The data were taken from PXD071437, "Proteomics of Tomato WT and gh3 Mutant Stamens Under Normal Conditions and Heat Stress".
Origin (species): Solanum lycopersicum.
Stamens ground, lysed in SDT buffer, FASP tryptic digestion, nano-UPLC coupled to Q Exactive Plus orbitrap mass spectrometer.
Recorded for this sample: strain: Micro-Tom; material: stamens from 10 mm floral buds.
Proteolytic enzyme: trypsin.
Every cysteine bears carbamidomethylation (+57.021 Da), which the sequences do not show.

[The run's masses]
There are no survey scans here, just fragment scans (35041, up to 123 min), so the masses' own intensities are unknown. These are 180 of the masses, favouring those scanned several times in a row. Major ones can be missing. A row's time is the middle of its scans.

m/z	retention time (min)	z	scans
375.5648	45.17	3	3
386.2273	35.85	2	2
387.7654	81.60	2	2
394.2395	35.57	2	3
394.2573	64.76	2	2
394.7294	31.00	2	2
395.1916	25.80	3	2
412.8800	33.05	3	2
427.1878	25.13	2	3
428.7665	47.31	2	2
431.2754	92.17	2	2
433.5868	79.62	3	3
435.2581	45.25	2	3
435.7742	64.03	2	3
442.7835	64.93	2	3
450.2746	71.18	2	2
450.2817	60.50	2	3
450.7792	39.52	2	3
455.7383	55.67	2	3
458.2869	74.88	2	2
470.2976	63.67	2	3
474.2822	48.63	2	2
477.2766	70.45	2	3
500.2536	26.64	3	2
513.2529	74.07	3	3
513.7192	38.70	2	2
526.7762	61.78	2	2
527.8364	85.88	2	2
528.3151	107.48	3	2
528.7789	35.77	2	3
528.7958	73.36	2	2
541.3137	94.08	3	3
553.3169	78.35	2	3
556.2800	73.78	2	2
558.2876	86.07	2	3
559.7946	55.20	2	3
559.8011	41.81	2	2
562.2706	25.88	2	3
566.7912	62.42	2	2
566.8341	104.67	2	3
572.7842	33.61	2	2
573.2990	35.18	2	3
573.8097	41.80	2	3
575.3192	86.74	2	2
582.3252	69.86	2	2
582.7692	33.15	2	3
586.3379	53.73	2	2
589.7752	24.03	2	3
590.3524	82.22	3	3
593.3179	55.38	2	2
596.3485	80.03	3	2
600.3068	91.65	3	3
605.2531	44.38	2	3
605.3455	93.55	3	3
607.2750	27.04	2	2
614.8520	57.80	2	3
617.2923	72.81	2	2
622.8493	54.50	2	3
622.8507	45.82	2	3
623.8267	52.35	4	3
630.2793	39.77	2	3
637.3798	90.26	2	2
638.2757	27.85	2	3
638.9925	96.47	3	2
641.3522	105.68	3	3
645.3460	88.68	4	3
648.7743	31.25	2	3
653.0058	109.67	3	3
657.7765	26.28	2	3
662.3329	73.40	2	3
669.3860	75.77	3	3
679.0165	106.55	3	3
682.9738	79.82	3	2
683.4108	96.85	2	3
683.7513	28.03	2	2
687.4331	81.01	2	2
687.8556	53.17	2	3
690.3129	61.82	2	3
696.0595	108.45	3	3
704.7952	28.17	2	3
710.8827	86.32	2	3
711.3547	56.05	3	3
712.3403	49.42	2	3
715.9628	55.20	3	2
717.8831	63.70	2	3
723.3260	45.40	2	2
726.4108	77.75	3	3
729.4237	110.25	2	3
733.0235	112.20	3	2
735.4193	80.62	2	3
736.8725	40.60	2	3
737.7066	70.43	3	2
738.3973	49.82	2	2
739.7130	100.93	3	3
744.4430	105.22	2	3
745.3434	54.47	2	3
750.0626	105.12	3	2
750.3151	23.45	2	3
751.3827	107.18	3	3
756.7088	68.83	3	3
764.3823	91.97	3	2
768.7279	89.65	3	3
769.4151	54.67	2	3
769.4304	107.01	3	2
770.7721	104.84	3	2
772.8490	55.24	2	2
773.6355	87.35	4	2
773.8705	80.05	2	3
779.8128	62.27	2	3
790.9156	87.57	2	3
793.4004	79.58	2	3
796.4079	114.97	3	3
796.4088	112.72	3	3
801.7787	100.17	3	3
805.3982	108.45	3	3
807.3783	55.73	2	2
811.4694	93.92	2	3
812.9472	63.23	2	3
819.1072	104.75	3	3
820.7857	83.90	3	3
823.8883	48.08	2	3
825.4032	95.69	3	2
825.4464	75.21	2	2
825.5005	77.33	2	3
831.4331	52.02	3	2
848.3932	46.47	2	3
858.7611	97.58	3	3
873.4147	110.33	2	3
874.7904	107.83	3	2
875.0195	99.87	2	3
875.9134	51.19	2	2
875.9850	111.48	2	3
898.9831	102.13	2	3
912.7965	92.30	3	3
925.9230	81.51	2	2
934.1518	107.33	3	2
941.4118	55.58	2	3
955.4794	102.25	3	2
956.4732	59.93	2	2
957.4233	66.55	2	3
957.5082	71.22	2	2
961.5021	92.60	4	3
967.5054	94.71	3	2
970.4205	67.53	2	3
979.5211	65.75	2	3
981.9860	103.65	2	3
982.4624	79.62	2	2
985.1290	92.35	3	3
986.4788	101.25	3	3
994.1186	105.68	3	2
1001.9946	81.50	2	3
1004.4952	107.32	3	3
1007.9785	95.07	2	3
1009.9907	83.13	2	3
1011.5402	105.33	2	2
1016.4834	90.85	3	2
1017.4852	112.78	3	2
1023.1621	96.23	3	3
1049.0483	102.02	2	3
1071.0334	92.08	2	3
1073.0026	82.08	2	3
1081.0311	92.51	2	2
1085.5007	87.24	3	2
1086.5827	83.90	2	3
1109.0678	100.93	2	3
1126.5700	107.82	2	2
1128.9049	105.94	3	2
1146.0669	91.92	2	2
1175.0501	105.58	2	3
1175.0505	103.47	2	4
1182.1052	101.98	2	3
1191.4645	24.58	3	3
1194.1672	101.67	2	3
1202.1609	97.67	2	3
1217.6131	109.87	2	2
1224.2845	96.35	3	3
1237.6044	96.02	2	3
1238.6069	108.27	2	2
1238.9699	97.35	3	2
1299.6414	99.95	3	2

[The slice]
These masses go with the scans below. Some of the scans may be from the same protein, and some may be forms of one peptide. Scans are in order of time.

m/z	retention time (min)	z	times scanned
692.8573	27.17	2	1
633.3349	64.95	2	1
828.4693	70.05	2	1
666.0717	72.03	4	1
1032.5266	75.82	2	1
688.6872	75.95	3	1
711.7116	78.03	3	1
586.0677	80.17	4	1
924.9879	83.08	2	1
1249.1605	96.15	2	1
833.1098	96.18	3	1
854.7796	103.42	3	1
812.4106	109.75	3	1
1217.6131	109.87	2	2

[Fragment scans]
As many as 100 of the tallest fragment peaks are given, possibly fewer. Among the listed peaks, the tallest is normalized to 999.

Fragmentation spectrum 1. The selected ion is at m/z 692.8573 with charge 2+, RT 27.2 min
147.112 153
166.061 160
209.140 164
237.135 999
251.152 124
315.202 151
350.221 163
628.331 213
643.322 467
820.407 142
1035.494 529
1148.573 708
Ion assignments:
147.112 → y1+ +K
315.202 → y3+ +PA
820.407 → y8+
1035.494 → y10+ +NT
1148.573 → y11+ +L
643.322 → y12++ +H
237.135 → b2+ +VH
350.221 → b3+ +L
209.140 → a2+
251.152 → internal HL
ID: VHLNTTTESSPAK (near certain, 99%)

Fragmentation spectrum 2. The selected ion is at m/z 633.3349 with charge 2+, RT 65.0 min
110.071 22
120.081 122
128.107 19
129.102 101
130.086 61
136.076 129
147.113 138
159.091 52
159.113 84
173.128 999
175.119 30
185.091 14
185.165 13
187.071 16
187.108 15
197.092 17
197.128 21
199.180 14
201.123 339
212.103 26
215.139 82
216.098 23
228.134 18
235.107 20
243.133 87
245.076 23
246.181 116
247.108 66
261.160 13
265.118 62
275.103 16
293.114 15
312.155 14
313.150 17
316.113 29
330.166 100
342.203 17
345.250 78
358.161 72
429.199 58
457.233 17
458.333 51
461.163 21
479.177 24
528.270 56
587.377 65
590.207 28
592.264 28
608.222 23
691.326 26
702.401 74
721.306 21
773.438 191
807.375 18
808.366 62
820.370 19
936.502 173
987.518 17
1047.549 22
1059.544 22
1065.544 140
Ion assignments:
147.113 → y1+ +K
246.181 → y2+ +V
345.250 → y3+ +V
458.333 → y4+ +L
587.377 → y5+ +E
702.401 → y6+ +D
773.438 → y7+ +A
936.502 → y8+ +Y
1065.544 → y9+ +E
201.123 → b2+ +SL
330.166 → b3+ +E
129.102 → y1-H2O+
130.086 → y1-NH3+
312.155 → b3-H2O+
173.128 → a2+
187.071 → internal AD
215.139 → internal LE-CO
235.107 → internal YA
243.133 → internal LE
245.076 → internal DE
265.118 → internal EY-CO
275.103 → internal EY-H2O
293.114 → internal EY
316.113 → internal ADE
342.203 → internal ELV
358.161 → internal DEL
429.199 → internal ADEL
479.177 → internal EYAD
136.076 → imm(Y)
ID: SLEYADELVVK (near certain, 99%)

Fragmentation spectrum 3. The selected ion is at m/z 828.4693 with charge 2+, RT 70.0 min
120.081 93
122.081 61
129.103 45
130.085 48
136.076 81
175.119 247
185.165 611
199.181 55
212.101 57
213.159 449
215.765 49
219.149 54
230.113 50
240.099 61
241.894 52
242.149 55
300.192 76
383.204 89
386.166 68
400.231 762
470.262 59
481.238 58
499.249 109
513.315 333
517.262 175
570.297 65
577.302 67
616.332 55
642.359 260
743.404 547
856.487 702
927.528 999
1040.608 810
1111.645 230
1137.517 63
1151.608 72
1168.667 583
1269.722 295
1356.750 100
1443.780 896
Ion assignments:
175.119 → y1+ +R
400.231 → y3+ +PQ
513.315 → y4+ +I
642.359 → y5+ +E
743.404 → y6+ +T
856.487 → y7+ +L
927.528 → y8+ +A
1040.608 → y9+ +L
1111.645 → y10+ +A
1168.667 → y11+ +G
1269.722 → y12+ +T
1356.750 → y13+ +S
1443.780 → y14+ +S
213.159 → b2+ +IV
300.192 → b3+ +S
616.332 → b7+
383.204 → y3-NH3+
470.262 → b5-H2O+
185.165 → a2+
212.101 → internal TGA-H2O
230.113 → internal TGA
242.149 → internal GAL
ID: IVSSTGALALTEIPQR (near certain, 99%)

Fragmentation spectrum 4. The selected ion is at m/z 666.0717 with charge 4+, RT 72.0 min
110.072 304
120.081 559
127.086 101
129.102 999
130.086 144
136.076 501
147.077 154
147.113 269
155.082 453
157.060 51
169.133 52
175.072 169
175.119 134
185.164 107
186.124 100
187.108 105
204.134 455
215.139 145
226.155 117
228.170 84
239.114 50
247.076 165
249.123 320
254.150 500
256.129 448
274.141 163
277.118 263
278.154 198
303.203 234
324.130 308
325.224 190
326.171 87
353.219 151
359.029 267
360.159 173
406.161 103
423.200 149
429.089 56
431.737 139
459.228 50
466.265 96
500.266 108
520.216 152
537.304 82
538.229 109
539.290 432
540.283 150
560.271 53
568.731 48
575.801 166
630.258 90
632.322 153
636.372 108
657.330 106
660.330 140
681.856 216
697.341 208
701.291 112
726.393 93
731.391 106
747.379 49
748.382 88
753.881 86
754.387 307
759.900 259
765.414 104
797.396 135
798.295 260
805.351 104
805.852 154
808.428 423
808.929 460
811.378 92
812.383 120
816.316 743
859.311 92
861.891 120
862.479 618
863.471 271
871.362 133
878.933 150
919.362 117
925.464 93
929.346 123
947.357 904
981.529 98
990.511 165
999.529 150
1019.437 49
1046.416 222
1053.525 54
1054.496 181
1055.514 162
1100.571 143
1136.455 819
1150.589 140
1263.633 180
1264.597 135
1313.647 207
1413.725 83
Ion assignments:
147.113 → y1+ +K
204.134 → y2+ +G
303.203 → y3+ +V
466.265 → y4+ +Y
537.304 → y5+ +A
636.372 → y6+ +V
765.414 → y7+ +E
431.737 → y8++ +P
999.529 → y9+ +H
500.266 → y9++
1100.571 → y10+ +T
1263.633 → y11+ +Y
632.322 → y11++
681.856 → y12++ +V
731.391 → y13++ +V
759.900 → y14++ +G
808.428 → y15++ +P
539.290 → y15+++
324.130 → b3+ +EGH
423.200 → b4+ +V
538.229 → b5+ +D
701.291 → b6+ +Y
816.316 → b7+ +D
947.357 → b8+ +M
1046.416 → b9+ +V
129.102 → y1-H2O+
130.086 → y1-NH3+
186.124 → y2-H2O+
187.108 → y2-NH3+
748.382 → y7-NH3+
1053.525 → y19-H2O++
520.216 → b5-H2O+
929.346 → b8-H2O+
919.362 → a8+
127.086 → internal PG-CO
155.082 → internal PG
239.114 → internal TH
247.076 → internal DM
254.150 → internal VPG
326.171 → internal PEV
353.219 → internal VPGV
560.271 → internal PEVAY
110.072 → imm(H)
136.076 → imm(Y)
808.929 → y15++ M+1
ID: EGHVDYDMVPGVVYTHPEVAYVGK (near certain, 99%)

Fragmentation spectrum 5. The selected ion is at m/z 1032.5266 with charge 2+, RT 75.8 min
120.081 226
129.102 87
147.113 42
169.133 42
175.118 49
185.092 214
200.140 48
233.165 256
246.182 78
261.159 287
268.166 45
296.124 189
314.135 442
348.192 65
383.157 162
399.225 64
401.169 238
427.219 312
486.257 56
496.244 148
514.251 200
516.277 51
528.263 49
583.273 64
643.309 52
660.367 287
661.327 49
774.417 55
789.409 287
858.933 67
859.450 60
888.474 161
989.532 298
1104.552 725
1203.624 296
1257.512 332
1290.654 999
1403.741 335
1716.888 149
Ion assignments:
147.113 → y1+ +K
246.182 → y2+ +V
660.367 → y7+
789.409 → y8+ +E
888.474 → y9+ +V
989.532 → y10+ +T
1104.552 → y11+ +D
1203.624 → y12+ +V
1290.654 → y13+ +S
1403.741 → y14+ +I
1716.888 → y17+ +PSE
858.933 → y17++
261.159 → b2+ +FL
348.192 → b3+ +S
661.327 → b6+ +PSE
129.102 → y1-H2O+
486.257 → y10-H2O++
643.309 → b6-H2O+
233.165 → a2+
185.092 → internal SP
296.124 → internal PSE-H2O
314.135 → internal PSE
401.169 → internal SPSE
427.219 → internal PSEI
514.251 → internal PSEIS
120.081 → imm(F)
ID: FLSPSEISVDTVEGGNSVVK (near certain, 99%)

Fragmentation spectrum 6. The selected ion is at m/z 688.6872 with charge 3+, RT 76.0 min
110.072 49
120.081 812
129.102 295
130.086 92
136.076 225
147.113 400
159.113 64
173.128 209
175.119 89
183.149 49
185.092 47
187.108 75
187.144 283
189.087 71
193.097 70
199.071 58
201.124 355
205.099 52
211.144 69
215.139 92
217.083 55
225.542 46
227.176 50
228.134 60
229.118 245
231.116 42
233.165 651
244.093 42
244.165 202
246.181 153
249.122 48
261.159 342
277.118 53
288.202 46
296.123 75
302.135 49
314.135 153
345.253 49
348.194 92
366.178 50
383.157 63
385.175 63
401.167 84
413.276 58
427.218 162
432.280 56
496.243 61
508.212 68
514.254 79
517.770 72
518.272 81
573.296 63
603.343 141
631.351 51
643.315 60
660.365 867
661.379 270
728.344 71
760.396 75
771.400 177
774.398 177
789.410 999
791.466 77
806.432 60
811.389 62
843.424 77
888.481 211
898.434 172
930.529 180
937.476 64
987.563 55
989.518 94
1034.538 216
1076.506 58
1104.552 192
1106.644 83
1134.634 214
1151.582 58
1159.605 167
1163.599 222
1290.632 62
Same neutral mass as scan 5, at another charge and at about the same time. The peaks in common include that scan's b3+, y1+, y2+, y7+, y8+, y9+, y10+ and y11+.
Ion assignments:
147.113 → y1+ +K
246.181 → y2+ +V
345.253 → y3+ +V
173.128 → y3++
432.280 → y4+ +S
603.343 → y6+ +GN
660.365 → y7+ +G
789.410 → y8+ +E
888.481 → y9+ +V
989.518 → y10+ +T
1104.552 → y11+ +D
261.159 → b2+ +FL
348.194 → b3+ +S
774.398 → b7+
129.102 → y1-H2O+
130.086 → y1-NH3+
771.400 → y8-H2O+
643.315 → b6-H2O+
843.424 → b8-H2O+
233.165 → a2+
159.113 → internal SV-CO
185.092 → internal SP
187.108 → internal SV
189.087 → internal SE-CO
199.071 → internal SE-H2O
201.124 → internal LS
217.083 → internal SE
229.118 → internal VE
244.093 → internal EGG
296.123 → internal PSE-H2O
302.135 → internal SVD
314.135 → internal PSE
401.167 → internal SPSE
427.218 → internal PSEI
120.081 → imm(F)
ID: FLSPSEISVDTVEGGNSVVK (near certain, 99%)

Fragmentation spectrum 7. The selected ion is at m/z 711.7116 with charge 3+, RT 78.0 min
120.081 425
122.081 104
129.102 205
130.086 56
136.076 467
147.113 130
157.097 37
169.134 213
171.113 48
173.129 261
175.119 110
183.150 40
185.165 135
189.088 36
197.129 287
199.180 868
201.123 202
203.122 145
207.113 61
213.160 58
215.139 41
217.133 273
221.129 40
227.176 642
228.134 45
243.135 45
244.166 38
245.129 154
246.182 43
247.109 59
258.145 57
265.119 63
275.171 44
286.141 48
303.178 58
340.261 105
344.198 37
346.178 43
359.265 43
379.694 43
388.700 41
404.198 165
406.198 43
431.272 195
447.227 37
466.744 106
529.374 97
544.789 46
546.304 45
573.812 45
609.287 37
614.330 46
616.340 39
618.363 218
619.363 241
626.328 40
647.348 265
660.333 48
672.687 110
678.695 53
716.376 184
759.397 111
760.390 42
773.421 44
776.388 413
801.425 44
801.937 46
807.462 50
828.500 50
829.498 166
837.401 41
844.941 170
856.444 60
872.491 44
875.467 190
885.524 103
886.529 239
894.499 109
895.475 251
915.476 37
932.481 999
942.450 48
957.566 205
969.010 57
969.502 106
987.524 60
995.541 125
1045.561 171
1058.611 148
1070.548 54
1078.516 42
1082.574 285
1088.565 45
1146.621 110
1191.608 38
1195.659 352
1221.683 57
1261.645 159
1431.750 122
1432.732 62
Ion assignments:
175.119 → y1+ +R
303.178 → y3+ +AG
431.272 → y4+ +K
546.304 → y5+ +D
647.348 → y6+ +T
776.388 → y7+ +E
388.700 → y7++
875.467 → y8+ +V
932.481 → y9+ +G
466.744 → y9++
1045.561 → y10+ +I
1146.621 → y11+ +T
573.812 → y11++
1261.645 → y12+ +D
1431.750 → y14+ +GL
716.376 → y14++
801.425 → y16++ +GL
844.941 → y17++ +S
895.475 → y18++ +T
969.010 → y19++ +F
197.129 → b2+ +VP
344.198 → b3+ +F
759.397 → b8+
872.491 → b9+ +L
987.524 → b10+ +D
1088.565 → b11+ +T
379.694 → y7-H2O++
969.502 → b10-H2O+
1070.548 → b11-H2O+
169.134 → a2+
228.134 → internal GLG
258.145 → internal SGL
286.141 → internal GLD
346.178 → internal PFT
120.081 → imm(F)
ID: VPFTSGLGLDTIGVETDKAGR (near certain, 99%)
Likely interfering peptide: IILSTSYDGLIVK, 2+, precursor 711.42. Ions: y1+ 147.113, b2+ 227.176, y2+ 246.182, b3+ 340.261, y3+ 359.265, y5+ 529.374, y7+ 807.462, y8+ 894.499, y9+ 995.541, y10+ 1082.574, y11+ 1195.659

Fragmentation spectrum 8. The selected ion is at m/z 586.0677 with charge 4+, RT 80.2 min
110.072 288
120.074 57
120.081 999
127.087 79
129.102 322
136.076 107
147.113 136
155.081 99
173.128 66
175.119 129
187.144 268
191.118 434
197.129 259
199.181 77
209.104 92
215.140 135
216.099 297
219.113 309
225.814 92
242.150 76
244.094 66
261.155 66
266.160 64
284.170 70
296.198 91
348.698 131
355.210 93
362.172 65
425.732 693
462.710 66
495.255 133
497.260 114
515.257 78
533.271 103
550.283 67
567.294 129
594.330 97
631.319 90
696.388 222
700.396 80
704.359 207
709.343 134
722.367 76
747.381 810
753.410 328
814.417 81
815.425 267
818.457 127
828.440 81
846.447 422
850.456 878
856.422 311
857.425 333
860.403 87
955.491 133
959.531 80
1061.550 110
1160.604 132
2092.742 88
Ion assignments:
147.113 → y1+ +K
284.170 → y2+ +H
355.210 → y3+ +A
696.388 → y6+ +PML
348.698 → y6++
753.410 → y7+ +G
850.456 → y8+ +P
425.732 → y8++
219.113 → b2+ +FA
533.271 → b5+ +TNV
129.102 → y1-H2O+
266.160 → y2-H2O+
1160.604 → y11-NH3+
515.257 → b5-H2O+
631.319 → b13-H2O++
191.118 → a2+
127.087 → internal PG-CO
155.081 → internal PG
197.129 → internal VP
209.104 → internal HA
216.099 → internal TN
242.150 → internal AIG
550.283 → internal PMLAH
567.294 → internal PGPMLA
110.072 → imm(H)
120.081 → imm(F)
ID: FATNVPGVHAIGDVIPGPMLAHK (very likely, 90%)

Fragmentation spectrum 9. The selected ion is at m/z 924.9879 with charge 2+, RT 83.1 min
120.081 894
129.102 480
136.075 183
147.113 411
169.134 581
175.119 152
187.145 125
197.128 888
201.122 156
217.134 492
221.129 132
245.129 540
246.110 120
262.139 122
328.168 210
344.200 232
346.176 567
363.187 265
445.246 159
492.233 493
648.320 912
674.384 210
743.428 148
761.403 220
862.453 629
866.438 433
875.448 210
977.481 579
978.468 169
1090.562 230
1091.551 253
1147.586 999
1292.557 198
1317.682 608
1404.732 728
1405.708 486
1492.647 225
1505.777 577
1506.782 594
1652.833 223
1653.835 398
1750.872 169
Compared with scan 7, this peptide measures about 284.15 Da lighter. Recurring here: that scan's b2+ and b3+. Shifted by that mass: that scan's y6+ to 363.187 (y3+ here), y7+ to 492.233 (y4+ here), y9+ to 648.320 (y6+ here), y10+ to 761.403 (y7+ here), y11+ to 862.453 (y8+ here).
Ion assignments:
147.113 → y1+ +K
262.139 → y2+ +D
363.187 → y3+ +T
492.233 → y4+ +E
648.320 → y6+ +GV
761.403 → y7+ +I
862.453 → y8+ +T
977.481 → y9+ +D
1090.562 → y10+ +L
1147.586 → y11+ +G
1317.682 → y13+ +GL
1404.732 → y14+ +S
1505.777 → y15+ +T
1652.833 → y16+ +F
875.448 → y17++ +P
197.128 → b2+ +VP
344.200 → b3+ +F
445.246 → b4+ +T
129.102 → y1-H2O+
866.438 → y17-H2O++
169.134 → a2+
217.134 → internal PF-CO
245.129 → internal PF
246.110 → internal TSG
328.168 → internal PFT-H2O
346.176 → internal PFT
120.081 → imm(F)
1506.782 → y15+ M+1
1653.835 → y16+ M+1
ID: VPFTSGLGLDTIGVETDK (very likely, 90%)

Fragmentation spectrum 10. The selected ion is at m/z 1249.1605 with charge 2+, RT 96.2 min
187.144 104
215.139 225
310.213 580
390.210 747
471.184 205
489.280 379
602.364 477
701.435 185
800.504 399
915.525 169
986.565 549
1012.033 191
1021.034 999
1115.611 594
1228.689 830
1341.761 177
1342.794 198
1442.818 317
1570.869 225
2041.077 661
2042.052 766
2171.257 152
Ion assignments:
390.210 → y4+
489.280 → y5+ +V
602.364 → y6+ +L
701.435 → y7+ +V
800.504 → y8+ +V
915.525 → y9+ +D
986.565 → y10+ +A
1115.611 → y11+ +E
1228.689 → y12+ +L
1341.761 → y13+ +I
1442.818 → y14+ +T
1570.869 → y15+ +Q
2041.077 → y21+
1021.034 → y21++
215.139 → b2+ +LT
1012.033 → y21-H2O++
310.213 → b3-H2O+
187.144 → a2+
471.184 → internal PSGGGD
ID: LTLEPSGGGDQTILEADVVLVSAGR (near certain, 99%)

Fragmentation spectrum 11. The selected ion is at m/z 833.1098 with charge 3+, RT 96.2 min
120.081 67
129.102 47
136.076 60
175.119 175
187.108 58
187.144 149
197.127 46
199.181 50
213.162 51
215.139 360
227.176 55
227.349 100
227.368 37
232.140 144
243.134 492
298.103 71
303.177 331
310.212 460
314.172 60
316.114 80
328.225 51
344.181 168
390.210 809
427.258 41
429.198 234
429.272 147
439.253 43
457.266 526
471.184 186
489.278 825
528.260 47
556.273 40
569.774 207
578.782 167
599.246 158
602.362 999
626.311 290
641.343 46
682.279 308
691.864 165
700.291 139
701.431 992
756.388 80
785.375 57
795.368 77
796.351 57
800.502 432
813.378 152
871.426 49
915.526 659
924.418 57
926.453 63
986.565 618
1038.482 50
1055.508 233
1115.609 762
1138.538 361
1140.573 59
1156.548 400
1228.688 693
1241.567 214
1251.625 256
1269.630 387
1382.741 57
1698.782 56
Same neutral mass as scan 10, in a different charge state and at about the same time. Shared peaks include scan 10's y5+, y6+, y7+, y8+, y9+, y10+, y11+ and y12+.
Ion assignments:
175.119 → y1+ +R
232.140 → y2+ +G
303.177 → y3+ +A
390.210 → y4+ +S
489.278 → y5+ +V
602.362 → y6+ +L
701.431 → y7+ +V
800.502 → y8+ +V
915.526 → y9+ +D
986.565 → y10+ +A
1115.609 → y11+ +E
1228.688 → y12+ +L
215.139 → b2+ +LT
328.225 → b3+ +L
457.266 → b4+ +E
1055.508 → b11+
1156.548 → b12+ +T
1269.630 → b13+ +I
197.127 → b2-H2O+
310.212 → b3-H2O+
439.253 → b4-H2O+
1038.482 → b11-NH3+
1138.538 → b12-H2O+
1251.625 → b13-H2O+
187.144 → a2+
429.272 → a4+
187.108 → internal VS
199.181 → internal IL-CO
213.162 → internal VL
227.176 → internal IL
243.134 → internal LE
298.103 → internal EAD-H2O
314.172 → internal LEA
316.114 → internal EAD
344.181 → internal TLE
427.258 → internal ILEA
429.198 → internal LEAD
471.184 → internal PSGGGD
ID: LTLEPSGGGDQTILEADVVLVSAGR (near certain, 99%)

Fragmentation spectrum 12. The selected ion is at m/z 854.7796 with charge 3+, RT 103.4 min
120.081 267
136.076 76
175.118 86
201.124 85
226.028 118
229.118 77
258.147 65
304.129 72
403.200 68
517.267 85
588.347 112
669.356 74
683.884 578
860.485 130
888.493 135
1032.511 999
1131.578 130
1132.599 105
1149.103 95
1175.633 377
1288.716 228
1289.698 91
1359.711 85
Ion assignments:
588.347 → y5+
1032.511 → y9+
1131.578 → y10+ +V
1359.711 → y12+ +DI
258.147 → b3+ +LGS
1132.599 → b11+
201.124 → internal VT
229.118 → internal EV
120.081 → imm(F)
ID: LGSEVTVVEFAADIVPTMDGEVRK (very likely, 90%)

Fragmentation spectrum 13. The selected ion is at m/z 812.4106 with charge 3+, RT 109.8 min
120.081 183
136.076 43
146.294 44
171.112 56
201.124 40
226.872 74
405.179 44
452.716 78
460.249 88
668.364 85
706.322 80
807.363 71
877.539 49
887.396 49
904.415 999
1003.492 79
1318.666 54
Ion assignments:
460.249 → y4+
706.322 → y6+ +MD
807.363 → y7+ +T
904.415 → y8+ +P
452.716 → y8++
1003.492 → y9+ +V
171.112 → b2+ +LG
1318.666 → b13+
887.396 → y8-NH3+
668.364 → b7-H2O+
201.124 → internal VT
405.179 → internal FAAD
120.081 → imm(F)
ID: LGSEVTVVEFAADIVPTMDGEVR isolated at M+1 (very likely, 90%)

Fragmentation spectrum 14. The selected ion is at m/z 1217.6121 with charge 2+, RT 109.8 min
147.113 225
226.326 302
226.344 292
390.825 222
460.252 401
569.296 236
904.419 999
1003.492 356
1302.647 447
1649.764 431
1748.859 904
Relative to scan 12, this peptide measures about 128.11 Da lighter. Shifted by that mass: scan 12's y5+ to 460.252 (y4+ here), y9+ to 904.419 (y8+ here), y10+ to 1003.492 (y9+ here).
Ion assignments:
460.252 → y4+
904.419 → y8+
1003.492 → y9+ +V
1302.647 → y12+ +ADI
1748.859 → y16+
569.296 → b6-H2O+
ID: LGSEVTVVEFAADIVPTMDGEVR (very likely, 90%)

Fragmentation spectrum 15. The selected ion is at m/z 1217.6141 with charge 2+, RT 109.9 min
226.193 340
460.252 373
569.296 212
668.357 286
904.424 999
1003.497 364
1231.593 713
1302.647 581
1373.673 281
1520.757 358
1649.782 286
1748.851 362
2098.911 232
The same precursor as scan 14 and at about the same time. Shared peaks include scan 14's y4+, y8+, y9+, y12+ and y16+.
Ion assignments:
460.252 → y4+
904.424 → y8+
1003.497 → y9+ +V
1231.593 → y11+ +DI
1302.647 → y12+ +A
1373.673 → y13+ +A
1520.757 → y14+ +F
1649.782 → y15+ +E
1748.851 → y16+ +V
569.296 → b6-H2O+
668.357 → b7-H2O+
ID: LGSEVTVVEFAADIVPTMDGEVR (very likely, 90%)

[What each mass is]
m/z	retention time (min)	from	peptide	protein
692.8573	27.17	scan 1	VHLNTTTESSPAK	Tetratricopeptide SHNi-TPR domain-containing protein (A0A3Q7FBJ1)
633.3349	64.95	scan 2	SLEYADELVVK	Tetratricopeptide SHNi-TPR domain-containing protein (A0A3Q7FBJ1)
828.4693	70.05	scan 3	IVSSTGALALTEIPQR	Dihydrolipoyl dehydrogenase (A0A3Q7JEN8)
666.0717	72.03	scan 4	EGHVDYDMVPGVVYTHPEVAYVGK	Dihydrolipoyl dehydrogenase (A0A3Q7JEN8)
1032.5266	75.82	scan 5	FLSPSEISVDTVEGGNSVVK	Dihydrolipoyl dehydrogenase (A0A3Q7JEN8)
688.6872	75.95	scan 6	FLSPSEISVDTVEGGNSVVK	Dihydrolipoyl dehydrogenase (A0A3Q7JEN8)
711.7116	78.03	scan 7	VPFTSGLGLDTIGVETDKAGR	Dihydrolipoyl dehydrogenase (A0A3Q7JEN8)
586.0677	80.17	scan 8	FATNVPGVHAIGDVIPGPMLAHK	Dihydrolipoyl dehydrogenase (A0A3Q7JEN8)
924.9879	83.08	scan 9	VPFTSGLGLDTIGVETDK	Dihydrolipoyl dehydrogenase (A0A3Q7JEN8)
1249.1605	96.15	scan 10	LTLEPSGGGDQTILEADVVLVSAGR	Dihydrolipoyl dehydrogenase (A0A3Q7JEN8)
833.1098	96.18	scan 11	LTLEPSGGGDQTILEADVVLVSAGR	Dihydrolipoyl dehydrogenase (A0A3Q7JEN8)
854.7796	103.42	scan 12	LGSEVTVVEFAADIVPTMDGEVRK	Dihydrolipoyl dehydrogenase (A0A3Q7JEN8)
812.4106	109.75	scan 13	LGSEVTVVEFAADIVPTMDGEVR isolated at M+1	Dihydrolipoyl dehydrogenase (A0A3Q7JEN8)
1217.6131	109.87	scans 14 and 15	LGSEVTVVEFAADIVPTMDGEVR	Dihydrolipoyl dehydrogenase (A0A3Q7JEN8)

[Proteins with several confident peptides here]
- Scans 1 and 2: 2 peptides of Tetratricopeptide SHNi-TPR domain-containing protein (LOC101257719, A0A3Q7FBJ1). These scans cover residues 58-68 and 444-456 of its 472 residues.
- Scans 3, 4, 5, 6, 7, 8, 9, 10, 11, 12, 13, 14 and 15: 9 peptides of Dihydrolipoyl dehydrogenase (LOC101245444, A0A3Q7JEN8). These scans cover residues 154-173, 198-213, 233-256, 287-332, 339-361 and 377-400 of its 504 residues.